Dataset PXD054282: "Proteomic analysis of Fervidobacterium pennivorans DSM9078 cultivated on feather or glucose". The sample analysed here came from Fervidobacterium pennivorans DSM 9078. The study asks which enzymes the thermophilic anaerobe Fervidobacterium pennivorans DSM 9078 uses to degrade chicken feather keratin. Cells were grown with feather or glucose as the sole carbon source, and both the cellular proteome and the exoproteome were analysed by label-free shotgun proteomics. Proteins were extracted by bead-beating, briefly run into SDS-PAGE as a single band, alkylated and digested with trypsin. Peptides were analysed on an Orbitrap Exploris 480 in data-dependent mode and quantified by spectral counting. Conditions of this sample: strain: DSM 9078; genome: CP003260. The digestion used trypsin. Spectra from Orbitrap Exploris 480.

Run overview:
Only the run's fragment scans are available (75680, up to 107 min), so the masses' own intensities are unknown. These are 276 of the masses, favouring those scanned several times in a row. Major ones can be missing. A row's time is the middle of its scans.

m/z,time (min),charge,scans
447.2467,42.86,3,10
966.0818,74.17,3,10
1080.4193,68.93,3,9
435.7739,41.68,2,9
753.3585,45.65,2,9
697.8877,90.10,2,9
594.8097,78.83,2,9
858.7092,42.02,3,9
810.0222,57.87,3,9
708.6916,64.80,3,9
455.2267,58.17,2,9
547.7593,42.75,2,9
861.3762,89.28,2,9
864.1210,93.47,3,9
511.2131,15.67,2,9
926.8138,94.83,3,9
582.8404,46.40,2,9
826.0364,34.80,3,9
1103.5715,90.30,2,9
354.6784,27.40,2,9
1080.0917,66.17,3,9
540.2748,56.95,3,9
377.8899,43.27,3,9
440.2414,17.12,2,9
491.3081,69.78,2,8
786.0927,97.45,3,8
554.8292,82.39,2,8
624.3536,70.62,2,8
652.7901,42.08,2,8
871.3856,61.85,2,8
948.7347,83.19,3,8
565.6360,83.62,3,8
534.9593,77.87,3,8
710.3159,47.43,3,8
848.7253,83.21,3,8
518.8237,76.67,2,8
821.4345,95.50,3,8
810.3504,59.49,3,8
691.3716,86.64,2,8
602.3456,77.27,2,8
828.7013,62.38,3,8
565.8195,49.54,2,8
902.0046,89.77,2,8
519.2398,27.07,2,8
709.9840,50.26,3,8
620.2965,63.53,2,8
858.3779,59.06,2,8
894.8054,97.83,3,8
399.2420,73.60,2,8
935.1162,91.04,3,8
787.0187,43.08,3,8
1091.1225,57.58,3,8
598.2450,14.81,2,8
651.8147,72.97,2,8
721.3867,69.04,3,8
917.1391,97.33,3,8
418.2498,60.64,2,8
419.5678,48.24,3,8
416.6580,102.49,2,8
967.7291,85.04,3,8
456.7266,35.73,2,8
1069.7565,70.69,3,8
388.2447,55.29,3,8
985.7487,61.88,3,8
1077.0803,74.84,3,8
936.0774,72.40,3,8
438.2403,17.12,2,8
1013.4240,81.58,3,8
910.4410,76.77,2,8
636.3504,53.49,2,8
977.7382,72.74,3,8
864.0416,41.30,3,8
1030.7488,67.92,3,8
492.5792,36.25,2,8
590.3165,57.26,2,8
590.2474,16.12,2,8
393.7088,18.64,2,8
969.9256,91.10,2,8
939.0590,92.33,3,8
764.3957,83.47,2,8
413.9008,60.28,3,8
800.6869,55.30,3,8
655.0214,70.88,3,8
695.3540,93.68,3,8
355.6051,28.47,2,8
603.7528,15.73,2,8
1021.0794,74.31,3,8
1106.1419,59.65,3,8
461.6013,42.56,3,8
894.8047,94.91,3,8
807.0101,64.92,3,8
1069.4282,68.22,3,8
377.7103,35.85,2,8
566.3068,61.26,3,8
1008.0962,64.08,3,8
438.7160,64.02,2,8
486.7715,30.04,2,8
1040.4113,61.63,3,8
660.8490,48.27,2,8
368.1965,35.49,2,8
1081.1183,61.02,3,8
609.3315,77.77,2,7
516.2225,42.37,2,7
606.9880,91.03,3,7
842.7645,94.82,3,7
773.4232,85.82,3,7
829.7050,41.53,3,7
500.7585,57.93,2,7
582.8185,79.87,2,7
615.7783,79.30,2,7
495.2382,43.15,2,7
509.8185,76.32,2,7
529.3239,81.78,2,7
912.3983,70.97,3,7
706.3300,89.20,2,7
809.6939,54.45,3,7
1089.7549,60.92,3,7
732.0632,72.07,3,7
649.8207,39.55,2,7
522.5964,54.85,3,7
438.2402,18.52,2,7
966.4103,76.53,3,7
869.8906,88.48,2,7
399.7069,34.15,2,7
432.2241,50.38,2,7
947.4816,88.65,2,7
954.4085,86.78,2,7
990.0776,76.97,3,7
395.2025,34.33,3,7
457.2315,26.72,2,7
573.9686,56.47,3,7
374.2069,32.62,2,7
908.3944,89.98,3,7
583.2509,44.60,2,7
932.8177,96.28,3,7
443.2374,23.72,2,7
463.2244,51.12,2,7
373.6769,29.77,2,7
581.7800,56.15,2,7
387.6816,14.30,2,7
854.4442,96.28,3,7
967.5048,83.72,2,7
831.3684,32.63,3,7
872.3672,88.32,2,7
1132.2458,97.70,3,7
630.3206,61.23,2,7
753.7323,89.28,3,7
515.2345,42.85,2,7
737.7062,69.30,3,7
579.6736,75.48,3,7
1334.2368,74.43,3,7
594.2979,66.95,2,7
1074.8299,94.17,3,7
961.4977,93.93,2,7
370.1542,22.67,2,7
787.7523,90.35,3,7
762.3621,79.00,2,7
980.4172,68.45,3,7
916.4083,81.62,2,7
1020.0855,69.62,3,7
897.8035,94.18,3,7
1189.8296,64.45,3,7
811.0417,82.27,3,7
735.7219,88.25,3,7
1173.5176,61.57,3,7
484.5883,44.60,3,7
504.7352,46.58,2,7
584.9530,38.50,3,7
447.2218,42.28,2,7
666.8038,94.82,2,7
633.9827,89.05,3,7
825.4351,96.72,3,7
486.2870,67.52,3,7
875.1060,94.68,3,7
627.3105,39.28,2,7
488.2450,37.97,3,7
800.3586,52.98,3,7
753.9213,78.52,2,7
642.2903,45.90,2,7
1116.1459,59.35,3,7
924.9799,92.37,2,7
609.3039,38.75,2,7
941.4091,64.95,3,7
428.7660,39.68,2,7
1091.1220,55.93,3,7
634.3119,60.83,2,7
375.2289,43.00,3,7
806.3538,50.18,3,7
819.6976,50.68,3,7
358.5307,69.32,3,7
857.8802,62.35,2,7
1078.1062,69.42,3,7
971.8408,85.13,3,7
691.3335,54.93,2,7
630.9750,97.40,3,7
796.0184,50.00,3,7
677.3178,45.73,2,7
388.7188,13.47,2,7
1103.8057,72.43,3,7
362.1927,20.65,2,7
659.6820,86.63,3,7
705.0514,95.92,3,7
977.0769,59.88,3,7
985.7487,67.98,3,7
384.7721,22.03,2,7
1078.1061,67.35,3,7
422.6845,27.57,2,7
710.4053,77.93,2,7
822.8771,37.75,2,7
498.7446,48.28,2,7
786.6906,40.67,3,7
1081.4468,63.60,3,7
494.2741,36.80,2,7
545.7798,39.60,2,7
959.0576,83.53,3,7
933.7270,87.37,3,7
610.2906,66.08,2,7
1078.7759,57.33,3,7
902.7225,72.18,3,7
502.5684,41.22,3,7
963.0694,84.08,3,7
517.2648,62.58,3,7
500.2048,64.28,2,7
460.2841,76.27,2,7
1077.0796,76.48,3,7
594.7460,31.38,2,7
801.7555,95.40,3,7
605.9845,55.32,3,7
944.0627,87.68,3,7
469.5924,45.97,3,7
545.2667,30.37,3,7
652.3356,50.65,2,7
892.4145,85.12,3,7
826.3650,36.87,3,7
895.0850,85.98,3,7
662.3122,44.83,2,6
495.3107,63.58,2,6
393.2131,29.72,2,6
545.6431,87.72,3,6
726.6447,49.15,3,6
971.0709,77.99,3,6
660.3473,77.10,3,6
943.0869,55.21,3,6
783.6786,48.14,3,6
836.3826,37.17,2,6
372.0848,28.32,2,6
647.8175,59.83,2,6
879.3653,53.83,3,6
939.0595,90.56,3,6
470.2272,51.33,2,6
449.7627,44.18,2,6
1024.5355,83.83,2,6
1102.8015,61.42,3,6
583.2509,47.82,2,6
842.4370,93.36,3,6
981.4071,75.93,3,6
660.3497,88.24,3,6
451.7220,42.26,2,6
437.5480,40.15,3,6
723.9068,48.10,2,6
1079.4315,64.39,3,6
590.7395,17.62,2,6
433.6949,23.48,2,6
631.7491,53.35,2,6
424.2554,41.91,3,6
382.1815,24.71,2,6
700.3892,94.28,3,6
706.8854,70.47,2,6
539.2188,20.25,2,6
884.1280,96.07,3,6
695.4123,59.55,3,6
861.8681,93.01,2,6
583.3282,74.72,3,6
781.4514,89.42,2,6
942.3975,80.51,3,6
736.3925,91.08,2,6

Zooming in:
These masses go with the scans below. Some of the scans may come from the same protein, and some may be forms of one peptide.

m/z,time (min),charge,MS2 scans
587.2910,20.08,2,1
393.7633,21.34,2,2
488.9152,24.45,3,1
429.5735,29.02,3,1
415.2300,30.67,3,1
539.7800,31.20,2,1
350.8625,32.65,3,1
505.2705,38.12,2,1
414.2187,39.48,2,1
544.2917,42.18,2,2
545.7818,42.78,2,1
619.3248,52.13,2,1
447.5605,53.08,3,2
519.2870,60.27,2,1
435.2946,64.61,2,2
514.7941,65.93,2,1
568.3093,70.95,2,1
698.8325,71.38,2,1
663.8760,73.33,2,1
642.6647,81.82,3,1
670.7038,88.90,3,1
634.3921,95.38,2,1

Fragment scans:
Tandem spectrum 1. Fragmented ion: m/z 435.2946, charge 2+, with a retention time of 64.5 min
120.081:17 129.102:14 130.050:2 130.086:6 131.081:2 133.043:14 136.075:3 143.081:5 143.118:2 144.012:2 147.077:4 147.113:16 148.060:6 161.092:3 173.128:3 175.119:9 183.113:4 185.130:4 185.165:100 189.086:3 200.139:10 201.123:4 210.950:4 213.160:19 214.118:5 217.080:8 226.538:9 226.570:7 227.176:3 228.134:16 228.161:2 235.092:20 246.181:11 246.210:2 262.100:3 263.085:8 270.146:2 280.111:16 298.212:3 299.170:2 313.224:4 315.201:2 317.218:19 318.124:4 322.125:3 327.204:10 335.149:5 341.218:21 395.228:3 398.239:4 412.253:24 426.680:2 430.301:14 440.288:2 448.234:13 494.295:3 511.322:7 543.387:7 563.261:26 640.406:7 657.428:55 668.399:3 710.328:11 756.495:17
Hits:
* LVNLLAVK [confident, 99%]
Annotation: y1-H2O (129.10), y1-NH3 (130.09), y1 (147.11), int(LA) (185.13), a2 (185.17), int(NL-CO) (200.14), b2 (213.16), int(VN) (214.12), int(LL) (227.18), int(NL) (228.13), y2 (246.18), int(LLA) (298.21), y3 (317.22), b3 (327.20), int(NLL) (341.22), int(NLLA) (412.25), y4 (430.30), b4 (440.29), y5 (543.39), y6-NH3 (640.41), y6 (657.43), y7 (756.50)

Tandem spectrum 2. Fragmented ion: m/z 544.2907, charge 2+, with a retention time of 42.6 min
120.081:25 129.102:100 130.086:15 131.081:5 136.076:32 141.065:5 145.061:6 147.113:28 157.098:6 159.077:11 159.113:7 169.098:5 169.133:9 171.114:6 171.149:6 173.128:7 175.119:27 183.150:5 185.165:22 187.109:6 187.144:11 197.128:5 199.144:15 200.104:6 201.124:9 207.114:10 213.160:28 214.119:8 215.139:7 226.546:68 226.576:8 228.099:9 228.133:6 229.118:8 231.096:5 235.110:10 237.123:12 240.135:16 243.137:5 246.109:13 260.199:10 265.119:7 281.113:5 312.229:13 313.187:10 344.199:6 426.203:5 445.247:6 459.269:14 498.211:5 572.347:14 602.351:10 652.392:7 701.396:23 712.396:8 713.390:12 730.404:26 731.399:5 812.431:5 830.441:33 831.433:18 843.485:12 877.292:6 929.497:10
Hits:
* ASVEEIGNIR [confident, 99%]
Annotation: a2 (131.08), b2-H2O (141.07), b2 (159.08), y1 (175.12), b3-H2O (240.14), y4 (459.27), y5 (572.35), y6 (701.40), y7-H2O (812.43), y7 (830.44), y8 (929.50)

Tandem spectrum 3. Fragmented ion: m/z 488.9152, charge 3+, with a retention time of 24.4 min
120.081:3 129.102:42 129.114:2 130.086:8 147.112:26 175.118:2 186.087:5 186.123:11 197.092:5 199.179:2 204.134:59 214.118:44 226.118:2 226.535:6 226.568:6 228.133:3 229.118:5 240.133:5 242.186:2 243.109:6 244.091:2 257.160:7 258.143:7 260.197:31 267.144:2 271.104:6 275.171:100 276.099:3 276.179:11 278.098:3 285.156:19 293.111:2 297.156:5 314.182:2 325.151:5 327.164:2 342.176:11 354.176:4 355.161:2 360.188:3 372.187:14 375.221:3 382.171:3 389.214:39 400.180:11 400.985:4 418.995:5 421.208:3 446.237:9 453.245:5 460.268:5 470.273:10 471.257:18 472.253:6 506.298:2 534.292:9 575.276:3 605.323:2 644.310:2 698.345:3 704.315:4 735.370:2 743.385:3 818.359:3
Hits:
* KYEIINEEGNQK [confident, 99%]
Annotation: y1-H2O (129.10), y1-NH3 (130.09), y1 (147.11), y2-H2O (257.16), y2-NH3 (258.14), y2 (275.17), y3-NH3 (372.19), y3 (389.21), b3 (421.21), y4 (446.24), a4 (506.30), b4 (534.29), y5 (575.28), y6 (704.32), y7 (818.36)

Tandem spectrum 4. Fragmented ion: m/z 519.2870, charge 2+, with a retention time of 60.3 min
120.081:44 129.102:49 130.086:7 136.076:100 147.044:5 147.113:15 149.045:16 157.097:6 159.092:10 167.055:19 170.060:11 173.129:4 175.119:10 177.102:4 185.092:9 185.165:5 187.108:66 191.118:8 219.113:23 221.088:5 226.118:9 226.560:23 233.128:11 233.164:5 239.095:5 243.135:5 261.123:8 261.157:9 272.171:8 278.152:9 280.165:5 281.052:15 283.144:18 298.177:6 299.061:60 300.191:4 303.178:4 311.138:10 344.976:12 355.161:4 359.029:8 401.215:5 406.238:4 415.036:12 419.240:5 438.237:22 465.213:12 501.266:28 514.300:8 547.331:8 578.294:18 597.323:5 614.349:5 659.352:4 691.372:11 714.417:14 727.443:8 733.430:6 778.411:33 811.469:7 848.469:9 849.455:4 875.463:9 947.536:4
Hits:
* YFILPQEK [likely, 70%]
* something unlisted [unlikely, 30%]
Annotation: imm F (120.08), y1-H2O (129.10), y1-NH3 (130.09), imm Y (136.08), y1 (147.11), a2 (283.14), b2 (311.14), int(PQE) (355.16), y4 (501.27), y5-NH3 (597.32), y5 (614.35)

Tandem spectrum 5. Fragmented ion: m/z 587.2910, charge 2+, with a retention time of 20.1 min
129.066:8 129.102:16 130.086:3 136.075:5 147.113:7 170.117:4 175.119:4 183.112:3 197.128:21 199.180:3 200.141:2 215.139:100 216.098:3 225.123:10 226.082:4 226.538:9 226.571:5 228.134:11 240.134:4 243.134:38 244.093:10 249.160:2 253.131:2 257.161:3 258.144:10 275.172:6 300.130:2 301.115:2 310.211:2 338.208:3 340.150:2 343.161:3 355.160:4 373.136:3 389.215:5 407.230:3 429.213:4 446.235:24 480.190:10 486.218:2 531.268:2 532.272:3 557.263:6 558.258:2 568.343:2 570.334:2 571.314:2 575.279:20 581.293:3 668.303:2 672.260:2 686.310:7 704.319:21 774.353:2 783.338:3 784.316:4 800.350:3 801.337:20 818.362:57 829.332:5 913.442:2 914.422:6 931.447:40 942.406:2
Against scan 3, this peptide measures about 291.16 Da lighter. Recurring here: that scan's y1, y2, y3, y4, y5, y6 and y7. Moved by the same mass: scan 3's b4 to 243.13 (b2 here).
Hits:
* EIINEEGNQK [confident, 99%]
Annotation: y1-H2O (129.10), y1-NH3 (130.09), y1 (147.11), int(IN-CO) (200.14), a2 (215.14), int(NE-CO) (216.10), b2-H2O (225.12), int(NE-H2O) (226.08), int(IN) (228.13), b2 (243.13), int(NE) (244.09), y2-H2O (257.16), y2-NH3 (258.14), y2 (275.17), int(GNQ) (300.13), int(EGN) (301.12), b3-H2O (338.21), int(NEE) (373.14), y3 (389.22), y4-NH3 (429.21), y4 (446.24), int(INEE) (486.22), y5-H2O (557.26), y5 (575.28), b5-H2O (581.29), y6-H2O (686.31), y6 (704.32), y7-H2O (800.35), y7-NH3 (801.34), y7 (818.36), y8-H2O (913.44), y8-NH3 (914.42), y8 (931.45)

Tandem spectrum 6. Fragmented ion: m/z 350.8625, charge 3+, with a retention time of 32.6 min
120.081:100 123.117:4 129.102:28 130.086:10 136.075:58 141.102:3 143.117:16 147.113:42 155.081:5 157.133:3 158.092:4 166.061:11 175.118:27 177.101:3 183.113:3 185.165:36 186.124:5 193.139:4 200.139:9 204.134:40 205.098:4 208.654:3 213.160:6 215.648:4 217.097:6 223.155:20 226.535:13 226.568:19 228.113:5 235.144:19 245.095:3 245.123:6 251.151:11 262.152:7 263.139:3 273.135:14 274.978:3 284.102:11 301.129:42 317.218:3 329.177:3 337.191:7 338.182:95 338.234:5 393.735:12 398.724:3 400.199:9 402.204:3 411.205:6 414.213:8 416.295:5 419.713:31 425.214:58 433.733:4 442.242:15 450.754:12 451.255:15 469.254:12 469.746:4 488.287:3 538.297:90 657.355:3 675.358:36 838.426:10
Hits:
* LVYHIYSR [confident, 99%]
Annotation: imm Y (136.08), y1-NH3 (158.09), y1 (175.12), a2 (185.17), b2 (213.16), int(HI-CO) (223.16), int(VY-CO) (235.14), y2-NH3 (245.12), int(HI) (251.15), y2 (262.15), int(VY) (263.14), int(YH-CO) (273.14), int(YH) (301.13), y5-H2O²⁺ (329.18), y5²⁺ (338.18), int(VYH) (400.20), y6-NH3²⁺ (411.21), int(YHI) (414.21), y6²⁺ (419.71), y3 (425.21), y4 (538.30), y5 (675.36), y6 (838.43)

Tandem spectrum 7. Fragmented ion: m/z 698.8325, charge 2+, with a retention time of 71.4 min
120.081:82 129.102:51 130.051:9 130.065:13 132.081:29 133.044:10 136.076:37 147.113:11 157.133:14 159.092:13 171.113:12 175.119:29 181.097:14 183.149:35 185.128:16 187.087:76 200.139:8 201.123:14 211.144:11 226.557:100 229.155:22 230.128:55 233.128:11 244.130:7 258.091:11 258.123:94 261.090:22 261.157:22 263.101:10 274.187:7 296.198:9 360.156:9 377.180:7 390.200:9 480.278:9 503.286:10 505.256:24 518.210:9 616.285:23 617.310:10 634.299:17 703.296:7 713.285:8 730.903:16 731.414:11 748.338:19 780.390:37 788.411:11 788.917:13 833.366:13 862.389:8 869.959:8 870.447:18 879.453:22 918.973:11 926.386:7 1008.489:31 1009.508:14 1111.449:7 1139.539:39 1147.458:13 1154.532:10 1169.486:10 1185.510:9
Hits:
* AWMEVYNLENK [confident, 99%]
Annotation: y1-H2O (129.10), imm Y (136.08), y1 (147.11), imm W (159.09), a2 (230.13), y2-NH3 (244.13), b2 (258.12), y2 (261.16), int(MEV) (360.16), int(VYN) (377.18), y3 (390.20), y4 (503.29), b4 (518.21), y6 (780.39), y7 (879.45), y8 (1008.49), y9 (1139.54)

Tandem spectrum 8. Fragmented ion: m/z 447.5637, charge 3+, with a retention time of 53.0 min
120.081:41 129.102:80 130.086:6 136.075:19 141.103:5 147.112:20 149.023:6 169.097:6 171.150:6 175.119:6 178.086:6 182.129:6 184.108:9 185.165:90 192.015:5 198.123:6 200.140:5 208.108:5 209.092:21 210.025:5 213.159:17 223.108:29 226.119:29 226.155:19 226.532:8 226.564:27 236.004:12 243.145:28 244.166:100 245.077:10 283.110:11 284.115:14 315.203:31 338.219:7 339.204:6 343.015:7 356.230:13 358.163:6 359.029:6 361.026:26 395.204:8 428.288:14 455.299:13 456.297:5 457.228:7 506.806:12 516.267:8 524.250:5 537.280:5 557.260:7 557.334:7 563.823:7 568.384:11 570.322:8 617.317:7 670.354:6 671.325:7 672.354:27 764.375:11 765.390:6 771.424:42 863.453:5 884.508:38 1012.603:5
Hits:
* SYQVVFTHGFR [probable, 85%]
* something unlisted [unlikely, 15%]
Annotation: imm F (120.08), imm Y (136.08), y1 (175.12), a2 (223.11), y4 (516.27), y9-NH3²⁺ (537.28), y5 (617.32), y7 (863.45)
Looks chimeric with: LVNKLVDEIAPK, charge 3, m/z 446.94; its peaks: y1 (147.11), b2 (213.16), y2 (244.17), y3 (315.20), y4 (428.29), b4 (455.30), b5 (568.38), y6 (672.35), y7 (771.42), y8 (884.51), y9 (1012.60)

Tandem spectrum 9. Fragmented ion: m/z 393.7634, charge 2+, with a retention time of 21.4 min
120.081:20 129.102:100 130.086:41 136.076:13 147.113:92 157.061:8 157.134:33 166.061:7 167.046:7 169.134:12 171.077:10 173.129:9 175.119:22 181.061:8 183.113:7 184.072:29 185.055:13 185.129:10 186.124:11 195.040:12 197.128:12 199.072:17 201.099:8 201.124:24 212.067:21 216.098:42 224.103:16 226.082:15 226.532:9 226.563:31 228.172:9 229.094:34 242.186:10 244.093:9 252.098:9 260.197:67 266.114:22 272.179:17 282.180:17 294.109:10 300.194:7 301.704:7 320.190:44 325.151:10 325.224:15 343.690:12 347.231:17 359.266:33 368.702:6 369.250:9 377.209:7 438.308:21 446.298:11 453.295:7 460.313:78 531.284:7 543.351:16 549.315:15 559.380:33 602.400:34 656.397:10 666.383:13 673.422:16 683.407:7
Hits:
* LARSVLK [confident, 99%]
Annotation: y1-H2O (129.10), y1-NH3 (130.09), y1 (147.11), a2 (157.13), b2 (185.13), y2-H2O (242.19), y2 (260.20), int(SVL-H2O) (282.18), int(SVL) (300.19), y5²⁺ (301.70), y3 (359.27), y4 (446.30), y5 (602.40)

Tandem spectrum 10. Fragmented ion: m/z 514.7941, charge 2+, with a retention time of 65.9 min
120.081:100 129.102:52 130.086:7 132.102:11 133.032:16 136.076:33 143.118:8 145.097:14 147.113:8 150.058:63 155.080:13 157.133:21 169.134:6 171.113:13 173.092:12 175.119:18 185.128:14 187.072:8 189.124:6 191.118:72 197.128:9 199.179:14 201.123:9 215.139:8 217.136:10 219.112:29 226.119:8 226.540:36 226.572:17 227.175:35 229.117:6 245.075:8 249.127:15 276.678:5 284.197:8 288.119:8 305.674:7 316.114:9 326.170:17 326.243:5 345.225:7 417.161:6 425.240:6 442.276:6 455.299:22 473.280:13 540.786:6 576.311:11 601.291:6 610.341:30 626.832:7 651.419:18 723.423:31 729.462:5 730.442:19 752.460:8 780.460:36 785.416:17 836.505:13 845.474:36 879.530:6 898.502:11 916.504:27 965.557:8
Hits:
* KVNLPVEVM [likely, 80%]
* something unlisted [unlikely, 20%]
Annotation: y1 (150.06), y2 (249.13), b5²⁺ (276.68), b4 (455.30), b6 (651.42), b7 (780.46), b8 (879.53)

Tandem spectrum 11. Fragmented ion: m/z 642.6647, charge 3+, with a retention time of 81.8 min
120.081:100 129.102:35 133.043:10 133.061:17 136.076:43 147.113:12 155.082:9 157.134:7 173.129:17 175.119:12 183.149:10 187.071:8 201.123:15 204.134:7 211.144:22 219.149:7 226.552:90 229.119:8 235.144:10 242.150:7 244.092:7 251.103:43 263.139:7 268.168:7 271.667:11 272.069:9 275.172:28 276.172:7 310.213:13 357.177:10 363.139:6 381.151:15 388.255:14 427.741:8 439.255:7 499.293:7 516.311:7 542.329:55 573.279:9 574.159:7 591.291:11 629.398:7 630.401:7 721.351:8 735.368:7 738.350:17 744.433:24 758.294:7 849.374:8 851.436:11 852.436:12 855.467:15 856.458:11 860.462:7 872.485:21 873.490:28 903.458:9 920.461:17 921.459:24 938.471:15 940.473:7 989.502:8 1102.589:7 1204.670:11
Hits:
* DYNNSKPFASFLPGIAGK [probable, 85%]
* something unlisted [unlikely, 15%]
Annotation: imm F (120.08), y1-H2O (129.10), imm Y (136.08), y1 (147.11), y2 (204.13), int(GIA) (242.15), a2 (251.10), y6²⁺ (271.67), y3 (275.17), y4 (388.26), y6 (542.33), y9-NH3 (872.49), y12 (1204.67)

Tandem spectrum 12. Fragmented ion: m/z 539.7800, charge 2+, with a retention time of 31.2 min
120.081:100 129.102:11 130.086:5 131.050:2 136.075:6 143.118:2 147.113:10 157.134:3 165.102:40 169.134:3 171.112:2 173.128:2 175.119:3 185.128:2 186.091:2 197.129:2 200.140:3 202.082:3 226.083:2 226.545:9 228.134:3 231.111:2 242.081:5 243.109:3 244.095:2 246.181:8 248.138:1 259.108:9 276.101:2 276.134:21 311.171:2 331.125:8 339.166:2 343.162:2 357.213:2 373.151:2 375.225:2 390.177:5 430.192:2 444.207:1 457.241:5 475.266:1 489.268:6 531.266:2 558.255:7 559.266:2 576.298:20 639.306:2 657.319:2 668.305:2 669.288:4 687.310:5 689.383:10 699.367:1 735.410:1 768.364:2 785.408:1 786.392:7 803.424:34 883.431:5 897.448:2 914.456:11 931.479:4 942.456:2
Hits:
* FQNISNEVK [confident, 99%]
Annotation: imm F (120.08), y1-H2O (129.10), y1-NH3 (130.09), y1 (147.11), int(NI-CO) (200.14), int(SN) (202.08), int(NE-H2O) (226.08), int(NI) (228.13), int(QN) (243.11), int(NE) (244.10), y2 (246.18), a2 (248.14), b2-NH3 (259.11), b2 (276.13), int(SNE) (331.13), int(NEV) (343.16), y3-H2O (357.21), b3-NH3 (373.15), y3 (375.23), b3 (390.18), int(SNEV) (430.19), int(ISNE) (444.21), y8-H2O²⁺ (457.24), y4 (489.27), prec-NH3²⁺ (531.27), y5 (576.30), b6-NH3 (687.31), y6 (689.38), y7-H2O (785.41), y7-NH3 (786.39), y7 (803.42), y8-NH3 (914.46), y8 (931.48)

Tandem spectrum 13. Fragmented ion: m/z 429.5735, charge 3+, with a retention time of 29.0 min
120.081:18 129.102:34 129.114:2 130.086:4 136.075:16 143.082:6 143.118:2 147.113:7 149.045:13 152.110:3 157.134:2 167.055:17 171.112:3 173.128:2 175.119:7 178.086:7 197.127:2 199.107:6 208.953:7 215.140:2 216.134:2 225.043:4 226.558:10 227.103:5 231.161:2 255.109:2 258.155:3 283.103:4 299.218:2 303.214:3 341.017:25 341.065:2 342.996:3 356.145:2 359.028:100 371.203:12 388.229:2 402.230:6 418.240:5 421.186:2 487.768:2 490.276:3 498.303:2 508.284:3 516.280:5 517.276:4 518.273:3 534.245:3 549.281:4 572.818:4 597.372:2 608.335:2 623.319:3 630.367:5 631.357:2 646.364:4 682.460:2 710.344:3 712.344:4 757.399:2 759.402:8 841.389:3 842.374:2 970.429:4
Hits:
* AALGSKELENVR [probable, 90%]
Annotation: imm R (129.11), b2 (143.08), y1 (175.12), y3-NH3 (371.20), y3 (388.23), y8²⁺ (487.77), y9²⁺ (516.28), y4 (517.28), y10²⁺ (572.82), y11²⁺ (608.34), y5 (630.37), y6 (759.40)

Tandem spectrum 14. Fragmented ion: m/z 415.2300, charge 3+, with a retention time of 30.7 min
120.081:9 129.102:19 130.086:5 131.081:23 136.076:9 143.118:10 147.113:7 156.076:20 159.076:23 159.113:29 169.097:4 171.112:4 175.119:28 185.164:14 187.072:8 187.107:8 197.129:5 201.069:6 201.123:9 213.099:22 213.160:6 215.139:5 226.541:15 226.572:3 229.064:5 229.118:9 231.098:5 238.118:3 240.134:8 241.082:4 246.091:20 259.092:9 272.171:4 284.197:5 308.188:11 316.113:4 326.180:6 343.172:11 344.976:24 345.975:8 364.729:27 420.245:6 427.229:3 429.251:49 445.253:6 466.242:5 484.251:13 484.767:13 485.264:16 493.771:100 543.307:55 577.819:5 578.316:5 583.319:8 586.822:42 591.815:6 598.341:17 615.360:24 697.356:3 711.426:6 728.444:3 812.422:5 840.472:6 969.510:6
Hits:
* ASVEEIGNIRR [confident, 99%]
Annotation: a2 (131.08), int(IG-CO) (143.12), b2 (159.08), int(SV-CO) (159.11), int(SV-H2O) (169.10), int(IG) (171.11), y1 (175.12), int(SV) (187.11), int(VE-CO) (201.12), int(VE) (229.12), int(EE-CO) (231.10), b3-H2O (240.13), int(EE-H2O) (241.08), int(EE) (259.09), y5²⁺ (308.19), y6²⁺ (364.73), y7-H2O²⁺ (420.25), y7²⁺ (429.25), y8-H2O²⁺ (484.77), y8-H2O²⁺ iso1 (485.26), y8²⁺ (493.77), y9²⁺ (543.31), y10-H2O²⁺ (577.82), y10-H2O²⁺ iso1 (578.32), y10²⁺ (586.82), y5-NH3 (598.34), y6-NH3 (711.43), y7-NH3 (840.47), y8-NH3 (969.51)
Looks chimeric with: VLAVVGNR, charge 2, m/z 414.26; its peaks: b2 (213.16), b3 (284.20), y4 (445.25), y6 (615.36), y7 (728.44)

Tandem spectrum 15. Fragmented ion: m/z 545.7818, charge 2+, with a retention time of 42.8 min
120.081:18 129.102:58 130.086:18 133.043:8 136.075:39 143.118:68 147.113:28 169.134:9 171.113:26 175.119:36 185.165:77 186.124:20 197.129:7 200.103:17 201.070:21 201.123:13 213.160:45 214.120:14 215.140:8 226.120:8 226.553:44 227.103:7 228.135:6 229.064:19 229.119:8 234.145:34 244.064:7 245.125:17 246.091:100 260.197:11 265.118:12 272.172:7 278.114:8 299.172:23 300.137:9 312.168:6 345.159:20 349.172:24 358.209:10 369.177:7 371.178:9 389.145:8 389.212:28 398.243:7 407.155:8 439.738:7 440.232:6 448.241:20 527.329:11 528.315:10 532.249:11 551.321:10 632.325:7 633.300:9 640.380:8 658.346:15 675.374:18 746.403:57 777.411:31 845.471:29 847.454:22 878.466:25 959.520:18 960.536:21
Hits:
* MNVAQVVDSK [confident, 99%]
Annotation: y1-H2O (129.10), y1-NH3 (130.09), y1 (147.11), b2-NH3 (229.06), y2 (234.15), b2 (246.09), int(VAQ) (299.17), b3 (345.16), y3 (349.17), int(VAQV) (398.24), y4 (448.24), y6-NH3 (658.35), y6 (675.37), y7 (746.40), y8 (845.47), y9 (959.52)

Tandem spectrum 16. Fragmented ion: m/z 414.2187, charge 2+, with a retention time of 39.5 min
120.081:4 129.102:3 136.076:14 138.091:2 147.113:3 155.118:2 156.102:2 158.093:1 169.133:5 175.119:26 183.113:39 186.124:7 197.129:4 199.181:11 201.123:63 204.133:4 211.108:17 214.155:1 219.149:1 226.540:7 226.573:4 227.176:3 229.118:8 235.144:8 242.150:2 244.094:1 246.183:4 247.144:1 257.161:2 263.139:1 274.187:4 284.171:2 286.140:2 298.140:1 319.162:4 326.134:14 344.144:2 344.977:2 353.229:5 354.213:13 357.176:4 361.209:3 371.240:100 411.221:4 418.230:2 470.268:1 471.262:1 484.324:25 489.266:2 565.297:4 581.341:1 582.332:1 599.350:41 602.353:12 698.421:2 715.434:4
Hits:
* YVFVDGK [likely, 75%]
* something unlisted [unlikely, 25%]
Annotation: imm F (120.08), y1-H2O (129.10), imm Y (136.08), y1 (147.11), y2-H2O (186.12), y2 (204.13), a2 (235.14), b2 (263.14), y3 (319.16), y4 (418.23), y5 (565.30)
Looks chimeric with: EVDIPVR, charge 2, m/z 414.23; its peaks: y1 (175.12), b2 (229.12), y2 (274.19), b3 (344.14), y3 (371.24), y4 (484.32), y5 (599.35), y6 (698.42)

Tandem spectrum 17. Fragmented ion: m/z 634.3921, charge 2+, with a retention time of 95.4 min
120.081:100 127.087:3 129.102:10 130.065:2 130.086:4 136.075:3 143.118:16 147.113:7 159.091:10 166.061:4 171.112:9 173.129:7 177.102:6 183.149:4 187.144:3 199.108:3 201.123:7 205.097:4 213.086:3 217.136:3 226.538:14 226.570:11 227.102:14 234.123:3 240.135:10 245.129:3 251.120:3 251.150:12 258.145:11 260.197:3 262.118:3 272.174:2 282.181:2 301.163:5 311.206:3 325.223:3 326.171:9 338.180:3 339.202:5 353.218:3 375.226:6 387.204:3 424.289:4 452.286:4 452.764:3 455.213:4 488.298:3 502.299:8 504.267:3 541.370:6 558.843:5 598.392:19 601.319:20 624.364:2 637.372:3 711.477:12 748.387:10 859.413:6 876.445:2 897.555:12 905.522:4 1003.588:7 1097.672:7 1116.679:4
Hits:
* AVSLWIGPALLK [confident, 99%]
Annotation: y1-H2O (129.10), y1-NH3 (130.09), a2 (143.12), y1 (147.11), imm W (159.09), b2 (171.11), b3-H2O (240.14), b3 (258.15), y2 (260.20), int(PAL) (282.18), int(IGPA) (339.20), b4-H2O (353.22), int(SLW) (387.20), y5 (541.37), y6 (598.39), y7 (711.48), y8 (897.56), y10 (1097.67)

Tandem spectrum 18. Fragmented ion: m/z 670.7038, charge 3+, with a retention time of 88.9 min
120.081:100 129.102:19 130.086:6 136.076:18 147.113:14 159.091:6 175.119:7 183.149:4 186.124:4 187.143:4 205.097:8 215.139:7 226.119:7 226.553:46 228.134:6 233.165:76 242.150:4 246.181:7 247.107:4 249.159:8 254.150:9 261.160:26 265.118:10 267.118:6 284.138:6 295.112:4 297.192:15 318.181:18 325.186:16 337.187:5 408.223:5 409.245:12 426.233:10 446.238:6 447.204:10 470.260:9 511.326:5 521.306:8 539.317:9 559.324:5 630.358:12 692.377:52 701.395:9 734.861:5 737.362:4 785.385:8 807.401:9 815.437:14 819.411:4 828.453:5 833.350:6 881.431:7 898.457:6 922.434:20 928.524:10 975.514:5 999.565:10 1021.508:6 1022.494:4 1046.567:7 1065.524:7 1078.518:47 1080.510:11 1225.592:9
Hits:
* QIAEQTNLLALNAAIEAAR [probable, 90%]
Annotation: y1 (175.12), b2 (242.15), y8²⁺ (408.22), y4 (446.24), y5 (559.32), y6 (630.36), y7 (701.40), b7 (785.39), y8 (815.44), b8-NH3 (881.43), b8 (898.46), y9 (928.52), y10 (999.57)
Looks chimeric with: LFGVDDPWYVK, charge 2, m/z 669.84; its peaks: y1 (147.11), y2 (246.18), b2 (261.16), b3 (318.18), y3 (409.25), y5 (692.38), y6 (807.40), y7 (922.43), y9 (1078.52), y10 (1225.59)

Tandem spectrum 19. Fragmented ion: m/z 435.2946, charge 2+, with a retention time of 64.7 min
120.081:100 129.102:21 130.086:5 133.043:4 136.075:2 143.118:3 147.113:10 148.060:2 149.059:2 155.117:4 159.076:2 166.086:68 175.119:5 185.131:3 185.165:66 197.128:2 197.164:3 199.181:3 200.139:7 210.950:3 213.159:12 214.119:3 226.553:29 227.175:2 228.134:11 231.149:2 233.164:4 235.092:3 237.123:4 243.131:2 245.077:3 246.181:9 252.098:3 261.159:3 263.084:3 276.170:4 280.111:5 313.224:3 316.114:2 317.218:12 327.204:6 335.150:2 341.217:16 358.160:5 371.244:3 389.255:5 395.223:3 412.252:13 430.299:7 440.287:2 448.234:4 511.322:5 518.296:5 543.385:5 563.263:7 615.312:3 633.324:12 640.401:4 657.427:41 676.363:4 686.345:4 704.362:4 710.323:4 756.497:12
The same precursor as scan 1 and at about the same time. Recurring here: that scan's b4, y1, y2, y3, y4, y5, y6 and y7.
Hits:
* LVNLLAVK [confident, 99%]
Annotation: y1-H2O (129.10), y1-NH3 (130.09), y1 (147.11), a2 (185.17), b2 (213.16), y2 (246.18), y3 (317.22), b3 (327.20), int(NLL) (341.22), int(NLLA) (412.25), y4 (430.30), b4 (440.29), y5 (543.39), y6-NH3 (640.40), y6 (657.43), y7 (756.50)

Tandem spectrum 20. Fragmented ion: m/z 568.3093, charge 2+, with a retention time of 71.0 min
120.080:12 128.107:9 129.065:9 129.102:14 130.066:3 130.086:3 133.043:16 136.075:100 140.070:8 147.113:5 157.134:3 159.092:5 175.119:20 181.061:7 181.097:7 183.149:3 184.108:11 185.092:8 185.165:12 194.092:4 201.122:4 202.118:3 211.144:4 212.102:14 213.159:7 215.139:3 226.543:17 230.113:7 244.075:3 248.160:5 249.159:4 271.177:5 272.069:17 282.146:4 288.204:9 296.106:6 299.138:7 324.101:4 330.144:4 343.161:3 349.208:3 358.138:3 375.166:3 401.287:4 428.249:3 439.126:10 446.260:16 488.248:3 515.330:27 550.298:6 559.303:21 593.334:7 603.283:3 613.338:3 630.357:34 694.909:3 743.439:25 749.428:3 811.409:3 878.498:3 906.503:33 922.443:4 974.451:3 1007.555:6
Hits:
* QTYLDNILR [confident, 99%]
Annotation: imm Y (136.08), y1 (175.12), a2 (202.12), b2-H2O (212.10), b2 (230.11), y2-NH3 (271.18), y2 (288.20), int(LDN) (343.16), b3-H2O (375.17), y3 (401.29), b4-H2O (488.25), y4 (515.33), prec-H2O²⁺ (559.30), b5-H2O (603.28), y5 (630.36), y6 (743.44), y7 (906.50), y8 (1007.56)

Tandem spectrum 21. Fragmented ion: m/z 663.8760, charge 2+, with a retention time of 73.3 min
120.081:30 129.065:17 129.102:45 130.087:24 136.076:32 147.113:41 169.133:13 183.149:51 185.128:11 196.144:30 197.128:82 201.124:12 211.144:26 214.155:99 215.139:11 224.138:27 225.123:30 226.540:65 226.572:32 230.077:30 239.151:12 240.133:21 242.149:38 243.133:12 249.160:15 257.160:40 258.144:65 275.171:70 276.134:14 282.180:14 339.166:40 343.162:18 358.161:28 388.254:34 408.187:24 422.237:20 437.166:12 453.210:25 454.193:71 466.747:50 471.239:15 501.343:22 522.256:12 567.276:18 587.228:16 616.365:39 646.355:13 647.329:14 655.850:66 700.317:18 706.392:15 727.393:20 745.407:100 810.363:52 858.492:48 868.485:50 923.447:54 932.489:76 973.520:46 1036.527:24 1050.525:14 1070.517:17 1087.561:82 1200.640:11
Hits:
* LAPLPESALM[+15.9949]LR [probable, 90%]
Annotation: b2 (185.13), b3 (282.18), y8²⁺ (466.75), y6 (706.39), y8-CH4SO (868.49), y8 (932.49)
Looks chimeric with: QLNDIEDLIQK, charge 2, m/z 664.86; its peaks: y1 (147.11), b2 (242.15), y2 (275.17), y3 (388.25), y4 (501.34), y5 (616.37), y6 (745.41), y7 (858.49), y8 (973.52), y9 (1087.56), y10 (1200.64)

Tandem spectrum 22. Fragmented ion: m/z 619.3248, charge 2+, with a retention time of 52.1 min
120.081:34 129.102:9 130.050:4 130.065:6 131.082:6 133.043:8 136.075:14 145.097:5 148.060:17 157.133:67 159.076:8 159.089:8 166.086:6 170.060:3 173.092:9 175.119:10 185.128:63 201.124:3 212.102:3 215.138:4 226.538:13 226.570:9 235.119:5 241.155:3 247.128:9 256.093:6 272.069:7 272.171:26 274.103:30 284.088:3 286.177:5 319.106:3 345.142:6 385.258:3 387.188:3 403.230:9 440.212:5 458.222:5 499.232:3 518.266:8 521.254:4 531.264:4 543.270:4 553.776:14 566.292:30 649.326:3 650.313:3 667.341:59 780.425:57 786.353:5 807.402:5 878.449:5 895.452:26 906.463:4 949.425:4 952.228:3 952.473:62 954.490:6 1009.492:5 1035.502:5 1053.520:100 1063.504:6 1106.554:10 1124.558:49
Hits:
* IATGDLTYRVE [confident, 99%]
Annotation: y1-H2O (130.05), int(TG-CO) (131.08), imm Y (136.08), int(AT-CO) (145.10), y1 (148.06), a2 (157.13), int(TG) (159.08), int(AT) (173.09), b2 (185.13), int(LT) (215.14), y2 (247.13), int(TGD-H2O) (256.09), int(TGD) (274.10), b3 (286.18), int(ATGD) (345.14), int(TGDL) (387.19), y3 (403.23), b5-H2O (440.21), b5 (458.22), y10-H2O²⁺ (553.78), y4 (566.29), y5-H2O (649.33), y5-NH3 (650.31), y5 (667.34), y6 (780.43), y7 (895.45), y8 (952.47), y9-H2O (1035.50), y9 (1053.52), y10-H2O (1106.55), y10 (1124.56)

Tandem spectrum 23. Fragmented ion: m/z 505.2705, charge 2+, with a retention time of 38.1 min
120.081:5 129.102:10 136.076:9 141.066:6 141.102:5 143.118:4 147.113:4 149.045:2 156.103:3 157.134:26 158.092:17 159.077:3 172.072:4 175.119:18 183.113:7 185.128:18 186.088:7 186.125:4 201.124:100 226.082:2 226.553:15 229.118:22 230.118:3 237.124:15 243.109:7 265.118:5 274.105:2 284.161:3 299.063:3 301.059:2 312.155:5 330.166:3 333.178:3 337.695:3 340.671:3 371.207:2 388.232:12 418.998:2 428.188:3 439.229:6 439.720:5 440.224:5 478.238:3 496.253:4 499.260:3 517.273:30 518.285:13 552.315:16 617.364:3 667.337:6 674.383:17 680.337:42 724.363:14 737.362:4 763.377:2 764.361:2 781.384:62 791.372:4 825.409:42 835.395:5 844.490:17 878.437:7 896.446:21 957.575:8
Compared with scan 22, the neutral mass is about 228.11 Da lighter. The peaks in common include that scan's b2. Shifted by that mass: scan 22's y3 to 175.12 (y1 here), y5 to 439.23 (y3 here), y6 to 552.32 (y4 here), y7 to 667.34 (y5 here), y8 to 724.36 (y6 here).
Hits:
* IATGDLTYR [confident, 99%]
Annotation: imm Y (136.08), a2 (157.13), y1-NH3 (158.09), y1 (175.12), b2 (185.13), int(TGD) (274.11), int(DLT-H2O) (312.16), int(DLT) (330.17), y3 (439.23), y8-H2O²⁺ (439.72), y8-H2O²⁺ iso1 (440.22), y4 (552.32), y5 (667.34), y6 (724.36), y7 (825.41), y8-H2O (878.44), y8 (896.45)
Looks chimeric with: NAGNAMLGIGVGKGEK, charge 3, m/z 505.94; its peaks: y1 (147.11), b2 (186.09), b3 (243.11), y3 (333.18), b5 (428.19), y6 (617.36), y7 (674.38), y9 (844.49), y10 (957.58)

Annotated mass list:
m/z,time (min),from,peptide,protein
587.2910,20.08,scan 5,EIINEEGNQK,Cellobiose phosphorylase (H9UAN6)
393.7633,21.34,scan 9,LARSVLK,Methyl-accepting chemotaxis protein (H9UD36)
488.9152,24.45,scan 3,KYEIINEEGNQK,Cellobiose phosphorylase (H9UAN6)
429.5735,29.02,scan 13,AALGSKELENVR,Methyl-accepting chemotaxis protein (H9UD36)
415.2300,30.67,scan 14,ASVEEIGNIRR,Methyl-accepting chemotaxis protein (H9UD36)
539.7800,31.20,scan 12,FQNISNEVK,Cellobiose phosphorylase (H9UAN6)
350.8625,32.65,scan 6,LVYHIYSR,Cellobiose phosphorylase (H9UAN6)
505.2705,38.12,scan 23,IATGDLTYR,Methyl-accepting chemotaxis protein (H9UD36)
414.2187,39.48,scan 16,YVFVDGK (uncertain),"Cellobiose phosphorylase (H9UAN6), if the peptide is right"
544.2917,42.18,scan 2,ASVEEIGNIR,Methyl-accepting chemotaxis protein (H9UD36)
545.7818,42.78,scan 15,MNVAQVVDSK,Methyl-accepting chemotaxis protein (H9UD36)
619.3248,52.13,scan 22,IATGDLTYRVE,Methyl-accepting chemotaxis protein (H9UD36)
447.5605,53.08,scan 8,SYQVVFTHGFR,Cellobiose phosphorylase (H9UAN6)
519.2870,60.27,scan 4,YFILPQEK (uncertain),"Cellobiose phosphorylase (H9UAN6), if the peptide is right"
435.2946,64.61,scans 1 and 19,LVNLLAVK,Cellobiose phosphorylase (H9UAN6)
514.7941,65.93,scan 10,KVNLPVEVM (uncertain),"Cellobiose phosphorylase (H9UAN6), if the peptide is right"
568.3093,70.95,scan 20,QTYLDNILR,Cellobiose phosphorylase (H9UAN6)
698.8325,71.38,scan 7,AWMEVYNLENK,Cellobiose phosphorylase (H9UAN6)
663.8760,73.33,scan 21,LAPLPESALM[+15.9949]LR,Methyl-accepting chemotaxis protein (H9UD36)
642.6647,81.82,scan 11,DYNNSKPFASFLPGIAGK,Cellobiose phosphorylase (H9UAN6)
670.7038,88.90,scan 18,QIAEQTNLLALNAAIEAAR,Methyl-accepting chemotaxis protein (H9UD36)
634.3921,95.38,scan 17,AVSLWIGPALLK,Methyl-accepting chemotaxis protein (H9UD36)

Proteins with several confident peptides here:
- Scans 1, 3, 5, 6, 7, 8, 11, 12, 19 and 20: 9 peptides of Cellobiose phosphorylase (Ferpe_0439, H9UAN6). These scans cover residues 16-33, 70-80, 148-156, 186-196, 353-361, 375-382, 630-637 and 796-807 of its 1074 residues. Scans 4, 10 and 16 may belong here too.
- Scans 2, 9, 13, 14, 15, 17, 18, 21, 22 and 23: 10 peptides of Methyl-accepting chemotaxis protein (Ferpe_1352, H9UD36). These scans cover residues 109-120, 142-151, 170-181, 215-221, 233-243, 352-363, 399-417 and 543-553 of its 574 residues.